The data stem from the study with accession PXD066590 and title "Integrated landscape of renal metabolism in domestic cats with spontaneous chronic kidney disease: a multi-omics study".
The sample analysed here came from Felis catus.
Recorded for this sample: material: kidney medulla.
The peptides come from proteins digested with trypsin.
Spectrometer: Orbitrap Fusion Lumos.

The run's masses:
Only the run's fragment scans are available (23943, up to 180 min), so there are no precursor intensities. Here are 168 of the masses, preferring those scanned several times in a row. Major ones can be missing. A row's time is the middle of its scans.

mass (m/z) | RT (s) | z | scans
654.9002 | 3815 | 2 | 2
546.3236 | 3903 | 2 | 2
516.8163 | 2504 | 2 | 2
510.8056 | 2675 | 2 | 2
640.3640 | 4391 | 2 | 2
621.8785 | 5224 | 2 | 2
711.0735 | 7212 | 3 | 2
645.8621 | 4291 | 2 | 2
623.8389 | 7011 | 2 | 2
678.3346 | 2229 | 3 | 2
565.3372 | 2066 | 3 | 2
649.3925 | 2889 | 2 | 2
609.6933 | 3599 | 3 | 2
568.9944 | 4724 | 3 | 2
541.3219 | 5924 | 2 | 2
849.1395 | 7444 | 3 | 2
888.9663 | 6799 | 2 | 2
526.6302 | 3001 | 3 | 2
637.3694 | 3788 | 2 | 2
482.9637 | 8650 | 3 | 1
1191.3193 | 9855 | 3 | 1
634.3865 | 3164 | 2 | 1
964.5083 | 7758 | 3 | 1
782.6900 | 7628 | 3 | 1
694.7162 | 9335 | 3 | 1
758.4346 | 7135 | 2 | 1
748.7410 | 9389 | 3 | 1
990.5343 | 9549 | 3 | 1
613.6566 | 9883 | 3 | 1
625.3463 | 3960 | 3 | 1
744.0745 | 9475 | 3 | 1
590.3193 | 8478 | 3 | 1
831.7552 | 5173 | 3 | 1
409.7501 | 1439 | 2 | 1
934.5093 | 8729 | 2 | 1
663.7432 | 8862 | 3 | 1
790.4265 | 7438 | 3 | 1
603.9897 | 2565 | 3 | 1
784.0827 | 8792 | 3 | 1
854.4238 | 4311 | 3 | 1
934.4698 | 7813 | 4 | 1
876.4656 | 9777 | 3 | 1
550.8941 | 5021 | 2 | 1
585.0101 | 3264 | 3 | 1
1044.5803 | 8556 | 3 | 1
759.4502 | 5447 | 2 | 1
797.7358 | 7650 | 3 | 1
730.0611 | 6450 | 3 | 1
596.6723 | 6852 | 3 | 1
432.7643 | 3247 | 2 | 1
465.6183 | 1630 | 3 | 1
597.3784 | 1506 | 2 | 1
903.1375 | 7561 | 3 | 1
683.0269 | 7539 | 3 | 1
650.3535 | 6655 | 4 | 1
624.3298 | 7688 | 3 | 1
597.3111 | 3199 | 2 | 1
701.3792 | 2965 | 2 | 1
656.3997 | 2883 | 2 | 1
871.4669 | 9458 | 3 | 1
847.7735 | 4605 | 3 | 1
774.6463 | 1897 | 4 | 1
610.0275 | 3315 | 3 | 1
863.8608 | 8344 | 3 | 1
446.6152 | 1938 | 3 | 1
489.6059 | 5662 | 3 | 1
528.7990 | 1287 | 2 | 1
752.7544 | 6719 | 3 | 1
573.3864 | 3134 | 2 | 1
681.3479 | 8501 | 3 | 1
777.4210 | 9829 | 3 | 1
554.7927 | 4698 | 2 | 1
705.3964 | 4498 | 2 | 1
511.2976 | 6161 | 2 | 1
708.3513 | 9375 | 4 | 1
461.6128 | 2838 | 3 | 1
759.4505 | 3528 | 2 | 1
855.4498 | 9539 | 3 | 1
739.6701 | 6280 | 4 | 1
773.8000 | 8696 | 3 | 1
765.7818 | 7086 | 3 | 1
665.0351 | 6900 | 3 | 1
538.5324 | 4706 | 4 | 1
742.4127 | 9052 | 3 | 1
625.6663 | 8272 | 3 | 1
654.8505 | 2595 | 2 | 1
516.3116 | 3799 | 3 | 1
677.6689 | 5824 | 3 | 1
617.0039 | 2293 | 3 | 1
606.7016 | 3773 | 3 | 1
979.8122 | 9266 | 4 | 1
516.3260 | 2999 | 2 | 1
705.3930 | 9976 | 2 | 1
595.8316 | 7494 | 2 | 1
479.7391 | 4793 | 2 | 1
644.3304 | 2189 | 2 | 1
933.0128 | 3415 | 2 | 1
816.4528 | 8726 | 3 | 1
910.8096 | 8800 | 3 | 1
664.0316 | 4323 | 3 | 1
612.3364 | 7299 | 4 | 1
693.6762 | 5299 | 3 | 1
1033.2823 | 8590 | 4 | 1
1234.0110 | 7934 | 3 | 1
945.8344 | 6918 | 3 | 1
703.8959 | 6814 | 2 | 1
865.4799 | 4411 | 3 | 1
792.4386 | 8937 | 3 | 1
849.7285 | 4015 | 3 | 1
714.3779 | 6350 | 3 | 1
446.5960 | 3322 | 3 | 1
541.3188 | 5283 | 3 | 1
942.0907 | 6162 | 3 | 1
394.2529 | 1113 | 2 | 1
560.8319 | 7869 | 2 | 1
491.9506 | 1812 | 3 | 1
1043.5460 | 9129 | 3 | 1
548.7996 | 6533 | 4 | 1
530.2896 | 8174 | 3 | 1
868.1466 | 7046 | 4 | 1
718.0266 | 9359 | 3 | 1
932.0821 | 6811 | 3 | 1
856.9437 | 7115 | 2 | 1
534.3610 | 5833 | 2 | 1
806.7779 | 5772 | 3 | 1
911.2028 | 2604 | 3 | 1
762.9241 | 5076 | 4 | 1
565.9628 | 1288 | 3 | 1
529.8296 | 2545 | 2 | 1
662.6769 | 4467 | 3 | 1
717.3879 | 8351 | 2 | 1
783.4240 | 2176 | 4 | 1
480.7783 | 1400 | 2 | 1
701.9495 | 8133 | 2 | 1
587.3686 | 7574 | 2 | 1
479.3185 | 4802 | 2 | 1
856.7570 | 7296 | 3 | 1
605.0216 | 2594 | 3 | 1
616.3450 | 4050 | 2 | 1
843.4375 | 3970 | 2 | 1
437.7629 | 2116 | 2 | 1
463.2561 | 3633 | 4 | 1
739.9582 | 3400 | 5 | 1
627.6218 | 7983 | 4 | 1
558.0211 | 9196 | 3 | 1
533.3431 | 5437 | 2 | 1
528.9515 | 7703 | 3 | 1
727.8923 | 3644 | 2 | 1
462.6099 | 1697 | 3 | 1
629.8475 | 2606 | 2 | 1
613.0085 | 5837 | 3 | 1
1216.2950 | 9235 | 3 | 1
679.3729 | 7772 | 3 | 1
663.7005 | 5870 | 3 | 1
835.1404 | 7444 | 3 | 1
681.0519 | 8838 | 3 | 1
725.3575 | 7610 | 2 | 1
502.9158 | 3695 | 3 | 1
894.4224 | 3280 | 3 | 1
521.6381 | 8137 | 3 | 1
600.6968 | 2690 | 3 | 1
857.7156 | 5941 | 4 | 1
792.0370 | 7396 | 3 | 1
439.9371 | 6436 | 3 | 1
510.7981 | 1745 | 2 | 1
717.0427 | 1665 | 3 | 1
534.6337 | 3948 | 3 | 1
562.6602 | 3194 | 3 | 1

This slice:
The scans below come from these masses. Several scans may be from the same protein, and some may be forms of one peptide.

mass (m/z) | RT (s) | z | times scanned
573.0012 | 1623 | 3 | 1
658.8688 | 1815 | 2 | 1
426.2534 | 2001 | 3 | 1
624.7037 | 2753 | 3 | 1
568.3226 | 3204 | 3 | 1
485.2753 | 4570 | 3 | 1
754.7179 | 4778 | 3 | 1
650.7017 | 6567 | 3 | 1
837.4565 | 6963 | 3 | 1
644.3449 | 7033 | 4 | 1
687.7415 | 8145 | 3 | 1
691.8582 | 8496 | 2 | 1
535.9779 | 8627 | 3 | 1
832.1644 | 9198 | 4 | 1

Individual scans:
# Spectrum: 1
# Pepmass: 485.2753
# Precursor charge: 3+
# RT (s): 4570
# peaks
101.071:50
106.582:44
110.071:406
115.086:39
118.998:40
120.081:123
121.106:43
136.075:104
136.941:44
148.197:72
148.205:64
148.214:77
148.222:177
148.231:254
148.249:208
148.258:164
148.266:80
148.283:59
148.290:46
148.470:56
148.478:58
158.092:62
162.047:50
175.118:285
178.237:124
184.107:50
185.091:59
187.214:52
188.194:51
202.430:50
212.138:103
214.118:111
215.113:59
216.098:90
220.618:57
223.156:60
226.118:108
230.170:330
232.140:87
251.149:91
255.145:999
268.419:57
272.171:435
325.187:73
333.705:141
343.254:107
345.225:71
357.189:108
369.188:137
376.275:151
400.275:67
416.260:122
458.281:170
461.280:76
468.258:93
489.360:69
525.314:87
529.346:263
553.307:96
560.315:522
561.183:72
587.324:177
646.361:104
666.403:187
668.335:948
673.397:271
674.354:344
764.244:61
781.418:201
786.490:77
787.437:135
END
What each peak is:
175.118 y1 +R
232.140 y2 +G
345.225 y3 +I
560.315 y5 +SQ
673.397 y6 +L
786.490 y7 +L
357.189 b3 +REA
553.307 b5 +PV
668.335 b6 +D
781.418 b7 +L
158.092 y1-NH3
215.113 y2-NH3
525.314 a5
101.071 imm Q
Sequence: REAPVDLLSQIGR
Assignment confidence: 0.99
Source protein: Transmembrane protein 109 (TMEM109, A0ABI8ANI3)

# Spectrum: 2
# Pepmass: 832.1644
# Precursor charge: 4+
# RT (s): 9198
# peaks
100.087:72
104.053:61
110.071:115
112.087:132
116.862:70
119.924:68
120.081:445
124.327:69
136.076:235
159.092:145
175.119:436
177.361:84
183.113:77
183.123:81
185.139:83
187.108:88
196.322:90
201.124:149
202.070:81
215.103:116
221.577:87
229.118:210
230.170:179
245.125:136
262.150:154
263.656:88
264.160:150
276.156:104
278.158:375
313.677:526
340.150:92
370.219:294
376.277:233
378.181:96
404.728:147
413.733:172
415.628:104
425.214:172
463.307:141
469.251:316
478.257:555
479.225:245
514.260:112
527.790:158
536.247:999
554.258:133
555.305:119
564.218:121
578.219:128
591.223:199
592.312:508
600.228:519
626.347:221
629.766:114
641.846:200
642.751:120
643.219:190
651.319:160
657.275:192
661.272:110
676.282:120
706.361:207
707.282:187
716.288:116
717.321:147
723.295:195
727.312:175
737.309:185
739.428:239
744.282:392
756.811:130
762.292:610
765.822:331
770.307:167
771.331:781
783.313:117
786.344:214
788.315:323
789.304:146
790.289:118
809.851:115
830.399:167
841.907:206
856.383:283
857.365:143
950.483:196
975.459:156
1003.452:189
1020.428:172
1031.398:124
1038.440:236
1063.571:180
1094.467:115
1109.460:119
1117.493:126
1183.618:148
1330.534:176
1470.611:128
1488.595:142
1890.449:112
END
What each peak is:
276.156 y3 +LGS
514.260 y5 +TH
651.319 y6 +H
950.483 y8 +WL
1063.571 y9 +L
555.305 b3 +(+229.16)-STH
278.158 b3 2+
626.347 b4 +A
313.677 b4 2+
739.428 b5 +L
370.219 b5 2+
413.733 b6 2+ +S
478.257 b7 2+ +E
527.790 b8 2+ +V
1183.618 b9 +E
592.312 b9 2+
641.846 b10 2+ +V
706.361 b11 2+ +E
404.728 b6-H2O 2+
469.251 b7-H2O 2+
841.907 b14-H2O 2+
104.053 imm M
110.071 imm H
120.081 imm F
159.092 imm W
230.170 intact tag
Sequence: (+229.16)-STHALSEVEVESDSFMNAVLWLHTHLGS
Assignment confidence: 0.99
Source protein: Acylamino-acid-releasing enzyme (RNF123, A0ABI7ZM50)

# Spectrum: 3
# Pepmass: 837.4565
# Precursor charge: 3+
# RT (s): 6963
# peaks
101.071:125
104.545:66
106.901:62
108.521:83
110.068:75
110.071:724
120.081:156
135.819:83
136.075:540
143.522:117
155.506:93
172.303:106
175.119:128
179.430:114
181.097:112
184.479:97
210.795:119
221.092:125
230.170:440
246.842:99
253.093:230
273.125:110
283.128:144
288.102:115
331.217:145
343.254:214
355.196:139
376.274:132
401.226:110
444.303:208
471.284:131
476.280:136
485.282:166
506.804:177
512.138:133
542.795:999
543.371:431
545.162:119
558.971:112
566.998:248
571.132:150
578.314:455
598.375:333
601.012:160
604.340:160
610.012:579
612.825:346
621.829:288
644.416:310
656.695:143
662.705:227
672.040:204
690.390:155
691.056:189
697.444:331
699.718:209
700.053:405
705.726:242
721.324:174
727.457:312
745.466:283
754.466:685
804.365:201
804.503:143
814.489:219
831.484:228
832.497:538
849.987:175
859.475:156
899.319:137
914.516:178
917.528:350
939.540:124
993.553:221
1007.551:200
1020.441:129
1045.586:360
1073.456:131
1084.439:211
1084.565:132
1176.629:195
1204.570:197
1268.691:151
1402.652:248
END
What each peak is:
283.128 y2 +TY
331.217 b1 +(+229.16)-T
444.303 b2 +L
543.371 b3 +V
644.416 b4 +T
745.466 b5 +T
832.497 b6 +S
485.282 b7 2+ +H
542.795 b8 2+ +D
578.314 b9 2+ +A
621.829 b10 2+ +S
849.987 b12 2+ +VK(+229.16)
914.516 b13 2+ +E
1007.551 b14 2+ +W
727.457 b5-H2O
814.489 b6-H2O
476.280 b7-H2O 2+
612.825 b10-H2O 2+
804.503 a6
110.071 imm H
136.075 imm Y
230.170 intact tag
Sequence: (+229.16)-TLVTTSHDASVK(+229.16)EWTITY
Assignment confidence: 0.99
Source protein: WD repeat domain 1 (WDR1, A0ABI7ZXA9)

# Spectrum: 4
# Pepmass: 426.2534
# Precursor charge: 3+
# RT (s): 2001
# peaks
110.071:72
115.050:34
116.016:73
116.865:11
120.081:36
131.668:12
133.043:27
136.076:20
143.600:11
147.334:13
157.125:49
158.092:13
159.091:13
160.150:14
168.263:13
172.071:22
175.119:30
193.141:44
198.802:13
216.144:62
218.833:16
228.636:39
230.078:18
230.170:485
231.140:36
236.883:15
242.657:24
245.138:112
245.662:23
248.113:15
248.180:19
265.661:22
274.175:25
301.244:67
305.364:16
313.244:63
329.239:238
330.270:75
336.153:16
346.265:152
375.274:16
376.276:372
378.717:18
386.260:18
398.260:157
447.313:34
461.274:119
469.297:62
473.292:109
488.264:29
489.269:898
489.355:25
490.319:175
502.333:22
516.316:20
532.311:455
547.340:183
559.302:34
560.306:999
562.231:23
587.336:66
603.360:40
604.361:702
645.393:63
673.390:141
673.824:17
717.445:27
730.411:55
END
What each peak is:
376.276 y1 +K(+229.16)
490.319 y2 +N
245.662 y2 2+
547.340 y3 +G
274.175 y3 2+
604.361 y4 +G
717.445 y5 +L
329.239 b1 +(+229.16)-V
489.269 b2 +C(+57.02)
560.306 b3 +A
673.390 b4 +L
730.411 b5 +G
473.292 y2-NH3
265.661 y3-NH3 2+
587.336 y4-NH3
301.244 a1
461.274 a2
532.311 a3
645.393 a4
115.050 internal GG
172.071 internal GN
133.043 imm C(cam)
230.170 intact tag
Sequence: (+229.16)-VC(+57.02)ALGGNK(+229.16)
Assignment confidence: 0.99
Source protein: WD repeat domain 1 (WDR1, A0ABI7ZXA9)

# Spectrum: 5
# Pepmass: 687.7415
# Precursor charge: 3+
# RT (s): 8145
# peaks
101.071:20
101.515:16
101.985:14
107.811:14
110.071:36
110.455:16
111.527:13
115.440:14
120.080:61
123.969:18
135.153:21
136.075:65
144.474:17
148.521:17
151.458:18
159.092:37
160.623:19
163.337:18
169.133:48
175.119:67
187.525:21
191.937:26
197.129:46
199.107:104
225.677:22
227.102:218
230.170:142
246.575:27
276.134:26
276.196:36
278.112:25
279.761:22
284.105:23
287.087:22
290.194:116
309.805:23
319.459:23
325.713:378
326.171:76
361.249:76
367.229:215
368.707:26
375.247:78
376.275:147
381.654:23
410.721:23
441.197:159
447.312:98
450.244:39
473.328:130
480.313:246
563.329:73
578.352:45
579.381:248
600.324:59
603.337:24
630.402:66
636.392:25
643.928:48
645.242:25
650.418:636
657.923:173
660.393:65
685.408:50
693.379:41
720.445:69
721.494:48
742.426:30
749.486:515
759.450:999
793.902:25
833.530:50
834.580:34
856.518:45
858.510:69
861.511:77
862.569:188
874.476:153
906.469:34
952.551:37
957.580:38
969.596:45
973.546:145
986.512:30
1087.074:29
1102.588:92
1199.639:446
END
What each peak is:
175.119 y1 +R
450.244 y3 +FQ
563.329 y4 +L
759.450 y6 +PV
874.476 y7 +D
973.546 y8 +V
1102.588 y9 +E
1199.639 y10 +P
600.324 y10 2+
367.229 b1 +(+229.16)-H
480.313 b2 +I
579.381 b3 +V
290.194 b3 2+
650.418 b4 +A
325.713 b4 2+
749.486 b5 +V
375.247 b5 2+
862.569 b6 +L
742.426 y6-NH3
721.494 a5
834.580 a6
169.133 internal PV-CO
197.129 internal PV
199.107 internal PE-CO
227.102 internal PE
276.134 internal FQ
326.171 internal PEV
441.197 internal PEVD
101.071 imm Q
110.071 imm H
120.080 imm F
230.170 intact tag
Sequence: (+229.16)-HIVAVLPEVDPVLFQR
Assignment confidence: 0.99
Source protein: N-acetyl-D-glucosamine kinase (NAGK, A0ABI7XNZ7)

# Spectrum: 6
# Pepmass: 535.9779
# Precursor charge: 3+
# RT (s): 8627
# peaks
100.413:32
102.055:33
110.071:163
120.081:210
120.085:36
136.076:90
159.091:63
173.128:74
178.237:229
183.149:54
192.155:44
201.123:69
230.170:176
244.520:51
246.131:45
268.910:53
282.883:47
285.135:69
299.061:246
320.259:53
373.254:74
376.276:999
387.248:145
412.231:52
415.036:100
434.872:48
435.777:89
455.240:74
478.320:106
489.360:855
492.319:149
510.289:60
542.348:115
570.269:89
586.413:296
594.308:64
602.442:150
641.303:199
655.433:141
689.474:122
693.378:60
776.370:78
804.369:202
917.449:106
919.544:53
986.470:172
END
What each peak is:
376.276 y1 +K(+229.16)
489.360 y2 +L
602.442 y3 +L
689.474 y4 +S
570.269 b5
641.303 b6 +A
804.369 b7 +Y
917.449 b8 +L
986.470 b9-H2O
776.370 a7
173.128 internal LS-CO
201.123 internal LS
285.135 internal FH
455.240 internal VFHA
110.071 imm H
120.081 imm F
136.076 imm Y
230.170 intact tag
Sequence: ADVFHAYLSLLK(+229.16)
Assignment confidence: 0.99
Source protein: TATA-binding protein interacting (TIP20) domain-containing protein (CAND1, A0ABI7XIP5)

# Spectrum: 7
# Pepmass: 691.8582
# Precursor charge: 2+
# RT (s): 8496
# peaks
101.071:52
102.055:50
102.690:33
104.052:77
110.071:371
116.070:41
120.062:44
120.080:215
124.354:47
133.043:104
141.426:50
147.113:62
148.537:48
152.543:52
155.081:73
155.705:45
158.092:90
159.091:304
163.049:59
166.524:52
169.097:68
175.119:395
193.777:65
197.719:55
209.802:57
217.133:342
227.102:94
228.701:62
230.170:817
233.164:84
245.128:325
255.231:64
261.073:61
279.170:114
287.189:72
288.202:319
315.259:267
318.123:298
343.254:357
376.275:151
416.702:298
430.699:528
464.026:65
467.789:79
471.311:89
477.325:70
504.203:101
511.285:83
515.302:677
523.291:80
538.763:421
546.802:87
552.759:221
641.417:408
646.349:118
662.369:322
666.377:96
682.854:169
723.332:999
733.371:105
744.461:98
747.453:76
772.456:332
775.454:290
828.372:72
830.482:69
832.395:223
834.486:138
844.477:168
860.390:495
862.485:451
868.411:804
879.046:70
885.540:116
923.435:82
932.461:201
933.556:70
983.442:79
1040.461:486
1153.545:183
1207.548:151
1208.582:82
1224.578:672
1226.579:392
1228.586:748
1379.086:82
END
What each peak is:
175.119 y1 +R
868.411 y6
983.442 y7 +D
1040.461 y8 +G
343.254 b1 +(+229.16)-I
515.302 b3 +GD
662.369 b4 +F
775.454 b5 +L
862.485 b6 +S
158.092 y1-NH3
318.123 y2-NH3
504.203 y3-NH3
844.477 b6-H2O
315.259 a1
747.453 a5
834.486 a6
682.854 prec-H2O 2+
120.080 imm F
133.043 imm C(cam)
159.091 imm W
230.170 intact tag
Sequence: (+229.16)-IGDFLSWC(+57.02)R
Assignment confidence: 0.99
Source protein: ADP-ribosyl cyclase/cyclic ADP-ribose hydrolase (BST1, A0ABI7YJ19)

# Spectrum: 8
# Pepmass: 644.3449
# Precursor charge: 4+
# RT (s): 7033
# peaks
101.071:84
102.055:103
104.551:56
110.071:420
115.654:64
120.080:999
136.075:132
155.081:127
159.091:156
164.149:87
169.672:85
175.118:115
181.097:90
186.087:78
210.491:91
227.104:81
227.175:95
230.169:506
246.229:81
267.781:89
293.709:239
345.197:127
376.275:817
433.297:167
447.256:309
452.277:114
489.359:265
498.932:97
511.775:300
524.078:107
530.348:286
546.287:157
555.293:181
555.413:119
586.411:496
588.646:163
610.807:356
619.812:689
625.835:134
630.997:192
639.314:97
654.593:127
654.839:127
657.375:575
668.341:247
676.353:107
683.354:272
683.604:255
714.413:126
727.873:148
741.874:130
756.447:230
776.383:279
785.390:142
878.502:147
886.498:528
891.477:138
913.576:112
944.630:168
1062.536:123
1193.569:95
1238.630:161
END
What each peak is:
376.275 y1 +K(+229.16)
489.359 y2 +L
586.411 y3 +P
293.709 y3 2+
657.375 b5
756.447 b6 +V
447.256 b7 2+ +H
511.775 b8 2+ +E
555.293 b9 2+ +S
1238.630 b10 +E
619.812 b10 2+
668.341 b11 2+ +P
741.874 b12 2+ +F
785.390 b13 2+ +S
546.287 b9-H2O 2+
610.807 b10-H2O 2+
776.383 b13-H2O 2+
155.081 internal GP
186.087 internal QG
227.104 internal EP
101.071 imm Q
102.055 imm E
110.071 imm H
120.080 imm F
230.169 intact tag
Sequence: (+229.16)-GAALDVHESEPFSFSQGPLK(+229.16)
Assignment confidence: 0.99
Source protein: C-terminal binding protein 1 (CTBP1, A0ABI7VU61)

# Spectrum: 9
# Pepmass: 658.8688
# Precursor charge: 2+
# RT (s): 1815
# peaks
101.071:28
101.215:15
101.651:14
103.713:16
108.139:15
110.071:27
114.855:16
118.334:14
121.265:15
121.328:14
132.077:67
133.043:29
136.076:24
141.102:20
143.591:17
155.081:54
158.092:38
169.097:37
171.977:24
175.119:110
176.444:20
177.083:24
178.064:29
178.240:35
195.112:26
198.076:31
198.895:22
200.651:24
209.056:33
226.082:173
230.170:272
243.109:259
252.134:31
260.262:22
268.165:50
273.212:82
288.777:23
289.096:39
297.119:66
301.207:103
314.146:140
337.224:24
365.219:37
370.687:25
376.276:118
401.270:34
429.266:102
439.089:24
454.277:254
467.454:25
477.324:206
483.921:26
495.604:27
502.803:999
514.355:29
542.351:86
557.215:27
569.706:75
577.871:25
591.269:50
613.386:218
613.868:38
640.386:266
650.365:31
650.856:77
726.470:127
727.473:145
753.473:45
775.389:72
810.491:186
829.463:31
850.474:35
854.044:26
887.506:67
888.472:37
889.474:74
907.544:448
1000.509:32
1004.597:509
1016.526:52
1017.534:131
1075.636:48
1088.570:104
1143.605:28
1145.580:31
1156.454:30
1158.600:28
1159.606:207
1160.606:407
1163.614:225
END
What each peak is:
175.119 y1 +R
591.269 y4 +C(+57.02)QQ
775.389 y6 +AI
888.472 y7 +L
1016.526 y8 +Q
301.207 b1 +(+229.16)-A
429.266 b2 +Q
542.351 b3 +L
613.386 b4 +A
726.470 b5 +I
158.092 y1-NH3
273.212 a1
401.270 a2
514.355 a3
101.071 imm Q
133.043 imm C(cam)
230.170 intact tag
Sequence: (+229.16)-AQLAIC(+57.02)QQR
Assignment confidence: 0.90
Source protein: peptidylprolyl isomerase (FKBP4, A0ABI7Z705)

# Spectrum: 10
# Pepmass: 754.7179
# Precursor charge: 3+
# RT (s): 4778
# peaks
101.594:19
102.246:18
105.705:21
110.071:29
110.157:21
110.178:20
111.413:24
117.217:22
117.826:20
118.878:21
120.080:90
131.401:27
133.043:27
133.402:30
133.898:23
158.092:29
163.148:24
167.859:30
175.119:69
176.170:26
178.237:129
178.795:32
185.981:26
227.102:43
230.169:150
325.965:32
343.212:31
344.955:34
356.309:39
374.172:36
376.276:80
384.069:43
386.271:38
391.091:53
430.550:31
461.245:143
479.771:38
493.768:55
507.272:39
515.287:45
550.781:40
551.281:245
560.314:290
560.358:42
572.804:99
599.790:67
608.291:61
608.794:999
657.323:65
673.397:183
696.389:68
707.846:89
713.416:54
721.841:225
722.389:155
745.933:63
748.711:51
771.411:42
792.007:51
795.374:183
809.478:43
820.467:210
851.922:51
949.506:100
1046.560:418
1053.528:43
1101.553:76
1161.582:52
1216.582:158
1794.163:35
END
What each peak is:
175.119 y1 +R
461.245 y5
560.314 y6 +V
673.397 y7 +I
820.467 y8 +F
949.506 y9 +E
1046.560 y10 +P
1161.582 y11 +D
386.271 b1 +(+229.16)-R
713.416 b4 +PTE
493.768 b6 2+ +IC(+57.02)
1101.553 b7 +D
551.281 b7 2+
1216.582 b8 +D
608.794 b8 2+
657.323 b9 2+ +P
721.841 b10 2+ +E
795.374 b11 2+ +F
851.922 b12 2+ +I
158.092 y1-NH3
696.389 b4-NH3
809.478 b5-NH3
599.790 b8-H2O 2+
748.711 prec-H2O 3+
227.102 internal PE
374.172 internal PEF
391.091 internal C(+57.02)DD
120.080 imm F
133.043 imm C(cam)
230.169 intact tag
Sequence: (+229.16)-RPTEIC(+57.02)DDPEFIVGGATR
Assignment confidence: 0.99
Source protein: Calpain-2 catalytic subunit (CAPN2, A0ABI7WJN4)

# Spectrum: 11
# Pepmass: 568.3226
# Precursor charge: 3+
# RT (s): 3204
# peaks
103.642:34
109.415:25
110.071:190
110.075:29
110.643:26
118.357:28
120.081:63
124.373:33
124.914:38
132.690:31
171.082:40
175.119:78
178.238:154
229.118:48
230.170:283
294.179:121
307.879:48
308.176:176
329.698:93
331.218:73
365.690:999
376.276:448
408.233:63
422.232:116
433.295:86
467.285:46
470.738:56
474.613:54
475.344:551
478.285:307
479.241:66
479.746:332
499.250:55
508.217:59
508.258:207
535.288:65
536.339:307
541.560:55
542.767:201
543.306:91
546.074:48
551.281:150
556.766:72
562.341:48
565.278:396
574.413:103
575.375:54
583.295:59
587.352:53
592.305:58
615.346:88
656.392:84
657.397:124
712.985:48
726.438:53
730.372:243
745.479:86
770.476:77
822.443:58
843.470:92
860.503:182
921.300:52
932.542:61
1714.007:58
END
What each peak is:
376.276 y1 +K(+229.16)
475.344 y2 +V
574.413 y3 +V
745.479 y5 +GN
860.503 y6 +D
331.218 b1 +(+229.16)-T
478.285 b2 +F
615.346 b3 +H
308.176 b3 2+
730.372 b4 +D
365.690 b4 2+
422.232 b5 2+ +L
479.746 b6 2+ +D
508.258 b7 2+ +G
565.278 b8 2+ +N
470.738 b6-H2O 2+
499.250 b7-H2O 2+
556.766 b8-NH3 2+
587.352 a3
229.118 internal DL
110.071 imm H
120.081 imm F
230.170 intact tag
Sequence: (+229.16)-TFHDLDGNVVK(+229.16)
Assignment confidence: 0.99
Source protein: Endoplasmic reticulum metallopeptidase 1 (ERMP1, A0ABI7WP20)

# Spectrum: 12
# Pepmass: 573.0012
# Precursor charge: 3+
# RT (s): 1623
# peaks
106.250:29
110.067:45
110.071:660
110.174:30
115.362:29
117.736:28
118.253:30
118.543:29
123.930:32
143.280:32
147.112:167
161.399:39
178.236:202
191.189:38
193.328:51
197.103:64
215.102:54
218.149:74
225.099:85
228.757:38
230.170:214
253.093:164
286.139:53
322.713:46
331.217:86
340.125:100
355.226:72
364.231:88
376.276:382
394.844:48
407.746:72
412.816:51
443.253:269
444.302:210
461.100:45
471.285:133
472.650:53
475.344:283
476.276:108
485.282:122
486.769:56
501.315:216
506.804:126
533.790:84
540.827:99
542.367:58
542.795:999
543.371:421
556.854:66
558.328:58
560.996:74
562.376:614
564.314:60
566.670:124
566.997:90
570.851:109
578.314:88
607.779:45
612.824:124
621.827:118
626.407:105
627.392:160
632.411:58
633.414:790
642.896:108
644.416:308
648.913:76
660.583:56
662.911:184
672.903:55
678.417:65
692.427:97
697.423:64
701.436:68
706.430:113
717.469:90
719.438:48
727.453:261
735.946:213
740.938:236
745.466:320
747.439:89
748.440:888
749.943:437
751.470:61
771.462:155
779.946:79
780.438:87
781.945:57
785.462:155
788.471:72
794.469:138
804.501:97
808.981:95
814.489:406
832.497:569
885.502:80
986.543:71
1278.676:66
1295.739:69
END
Relative to scan 3, this peptide measures about 793.37 Da lighter. The peaks in common include that scan's b3, b4, b5, b6, b7 2+, b8 2+, b9 2+ and b10 2+.
What each peak is:
376.276 y1 +K(+229.16)
475.344 y2 +V
562.376 y3 +S
633.414 y4 +A
748.440 y5 +D
885.502 y6 +H
443.253 y6 2+
486.769 y7 2+ +S
331.217 b1 +(+229.16)-T
444.302 b2 +L
543.371 b3 +V
644.416 b4 +T
745.466 b5 +T
832.497 b6 +S
485.282 b7 2+ +H
542.795 b8 2+ +D
578.314 b9 2+ +A
621.827 b10 2+ +S
626.407 b4-H2O
727.453 b5-H2O
814.489 b6-H2O
476.276 b7-H2O 2+
533.790 b8-H2O 2+
612.824 b10-H2O 2+
717.469 a5
804.501 a6
566.997 prec-H2O 3+
197.103 internal SH-CO
225.099 internal SH
253.093 internal HD
340.125 internal SHD
110.071 imm H
230.170 intact tag
Sequence: (+229.16)-TLVTTSHDASVK(+229.16)
Assignment confidence: 0.99
Source protein: WD repeat domain 1 (WDR1, A0ABI7ZXA9)

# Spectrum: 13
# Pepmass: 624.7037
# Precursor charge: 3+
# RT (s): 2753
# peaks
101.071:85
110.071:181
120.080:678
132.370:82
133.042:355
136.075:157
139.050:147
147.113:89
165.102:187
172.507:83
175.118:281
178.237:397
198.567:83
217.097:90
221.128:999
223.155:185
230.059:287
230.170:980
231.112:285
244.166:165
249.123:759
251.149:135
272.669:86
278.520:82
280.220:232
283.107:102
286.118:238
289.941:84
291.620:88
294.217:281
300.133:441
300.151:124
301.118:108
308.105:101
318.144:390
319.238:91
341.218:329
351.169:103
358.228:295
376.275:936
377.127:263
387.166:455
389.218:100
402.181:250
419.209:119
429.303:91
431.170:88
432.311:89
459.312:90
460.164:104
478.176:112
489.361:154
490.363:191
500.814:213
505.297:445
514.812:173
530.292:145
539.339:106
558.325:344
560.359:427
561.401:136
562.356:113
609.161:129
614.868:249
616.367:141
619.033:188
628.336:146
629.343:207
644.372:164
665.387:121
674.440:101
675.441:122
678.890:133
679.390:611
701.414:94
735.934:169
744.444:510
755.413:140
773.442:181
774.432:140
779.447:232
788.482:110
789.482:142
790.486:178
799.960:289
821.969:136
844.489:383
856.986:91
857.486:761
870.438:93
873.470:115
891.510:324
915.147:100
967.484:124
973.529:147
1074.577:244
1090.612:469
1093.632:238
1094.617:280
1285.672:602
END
What each peak is:
175.118 y1 +R
644.372 y5
844.489 y7 +SL
973.529 y8 +E
1074.577 y9 +T
1285.672 y11 +PN
294.217 b1 2+ +(+229.16)-K(+229.16)
514.812 b5 2+
558.325 b6 2+ +S
614.868 b7 2+ +L
679.390 b8 2+ +E
735.934 b9 2+ +L
799.960 b10 2+ +Q
619.033 prec-NH3 3+
101.071 imm Q
230.170 intact tag
Sequence: (+229.16)-K(+229.16)PNTESLELQVR
Assignment confidence: 0.99
Source protein: Extended synaptotagmin 1 (ESYT1, A0ABI7ZPZ3)

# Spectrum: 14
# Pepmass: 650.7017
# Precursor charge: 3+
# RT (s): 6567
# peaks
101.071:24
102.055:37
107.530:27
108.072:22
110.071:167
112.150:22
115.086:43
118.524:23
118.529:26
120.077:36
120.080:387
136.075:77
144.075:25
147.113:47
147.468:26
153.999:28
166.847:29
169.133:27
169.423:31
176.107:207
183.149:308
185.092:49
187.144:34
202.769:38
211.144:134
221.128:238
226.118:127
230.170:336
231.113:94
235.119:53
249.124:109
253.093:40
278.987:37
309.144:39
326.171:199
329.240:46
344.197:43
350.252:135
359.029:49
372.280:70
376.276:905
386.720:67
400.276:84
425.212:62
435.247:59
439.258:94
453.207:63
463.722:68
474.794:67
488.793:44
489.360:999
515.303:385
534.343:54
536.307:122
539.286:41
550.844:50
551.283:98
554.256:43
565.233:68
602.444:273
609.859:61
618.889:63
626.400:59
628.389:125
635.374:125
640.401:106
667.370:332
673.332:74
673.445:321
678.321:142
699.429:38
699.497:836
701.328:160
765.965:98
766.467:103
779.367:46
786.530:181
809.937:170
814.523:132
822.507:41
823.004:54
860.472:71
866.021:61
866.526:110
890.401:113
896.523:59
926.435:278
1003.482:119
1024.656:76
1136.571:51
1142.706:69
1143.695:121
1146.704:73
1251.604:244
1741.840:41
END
What each peak is:
376.276 y1 +K(+229.16)
489.360 y2 +L
602.444 y3 +L
699.497 y4 +P
350.252 y4 2+
814.523 y5 +D
1024.656 y7 +PI
249.124 b2 +FT
701.328 b6
926.435 b8 +PQ
463.722 b8 2+
1136.571 b10 +PI
1251.604 b11 +D
231.113 b2-H2O
344.197 b3-H2O
221.128 a2
673.332 a6
183.149 internal PI-CO
211.144 internal PI
226.118 internal PQ
235.119 internal HP
253.093 internal DH
326.171 internal PID
439.258 internal IDPL
453.207 internal ISDH
536.307 internal PIDPL
551.283 internal PQPID
101.071 imm Q
110.071 imm H
120.080 imm F
230.170 intact tag
Sequence: FTISDHPQPIDPLLK(+229.16)
Assignment confidence: 0.99
Source protein: TATA-binding protein interacting (TIP20) domain-containing protein (CAND1, A0ABI7XIP5)

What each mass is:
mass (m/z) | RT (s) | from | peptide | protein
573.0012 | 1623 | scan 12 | (+229.16)-TLVTTSHDASVK(+229.16) | WDR1
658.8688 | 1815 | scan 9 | (+229.16)-AQLAIC(+57.02)QQR | FKBP4
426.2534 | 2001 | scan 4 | (+229.16)-VC(+57.02)ALGGNK(+229.16) | WDR1
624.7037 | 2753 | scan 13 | (+229.16)-K(+229.16)PNTESLELQVR | ESYT1
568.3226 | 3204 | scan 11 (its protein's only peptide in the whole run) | (+229.16)-TFHDLDGNVVK(+229.16) | ERMP1 (rests on one peptide)
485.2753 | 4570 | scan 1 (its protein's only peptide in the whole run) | REAPVDLLSQIGR | TMEM109 (rests on one peptide)
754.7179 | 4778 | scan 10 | (+229.16)-RPTEIC(+57.02)DDPEFIVGGATR | CAPN2
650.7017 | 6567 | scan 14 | FTISDHPQPIDPLLK(+229.16) | CAND1
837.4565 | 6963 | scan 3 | (+229.16)-TLVTTSHDASVK(+229.16)EWTITY | WDR1
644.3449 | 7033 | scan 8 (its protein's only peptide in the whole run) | (+229.16)-GAALDVHESEPFSFSQGPLK(+229.16) | CTBP1 (rests on one peptide)
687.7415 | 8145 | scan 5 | (+229.16)-HIVAVLPEVDPVLFQR | NAGK
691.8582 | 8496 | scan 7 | (+229.16)-IGDFLSWC(+57.02)R | BST1
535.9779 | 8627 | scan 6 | ADVFHAYLSLLK(+229.16) | CAND1
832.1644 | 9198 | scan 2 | (+229.16)-STHALSEVEVESDSFMNAVLWLHTHLGS | RNF123

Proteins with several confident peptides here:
- Scans 3, 4 and 12: 3 peptides of WD repeat domain 1 (WDR1, A0ABI7ZXA9). These scans cover residues 224-231 and 589-606 of its 606 residues.
- Scans 6 and 14: 2 peptides of TATA-binding protein interacting (TIP20) domain-containing protein (CAND1, A0ABI7XIP5). These scans cover residues 392-403 and 991-1005 of its 1230 residues.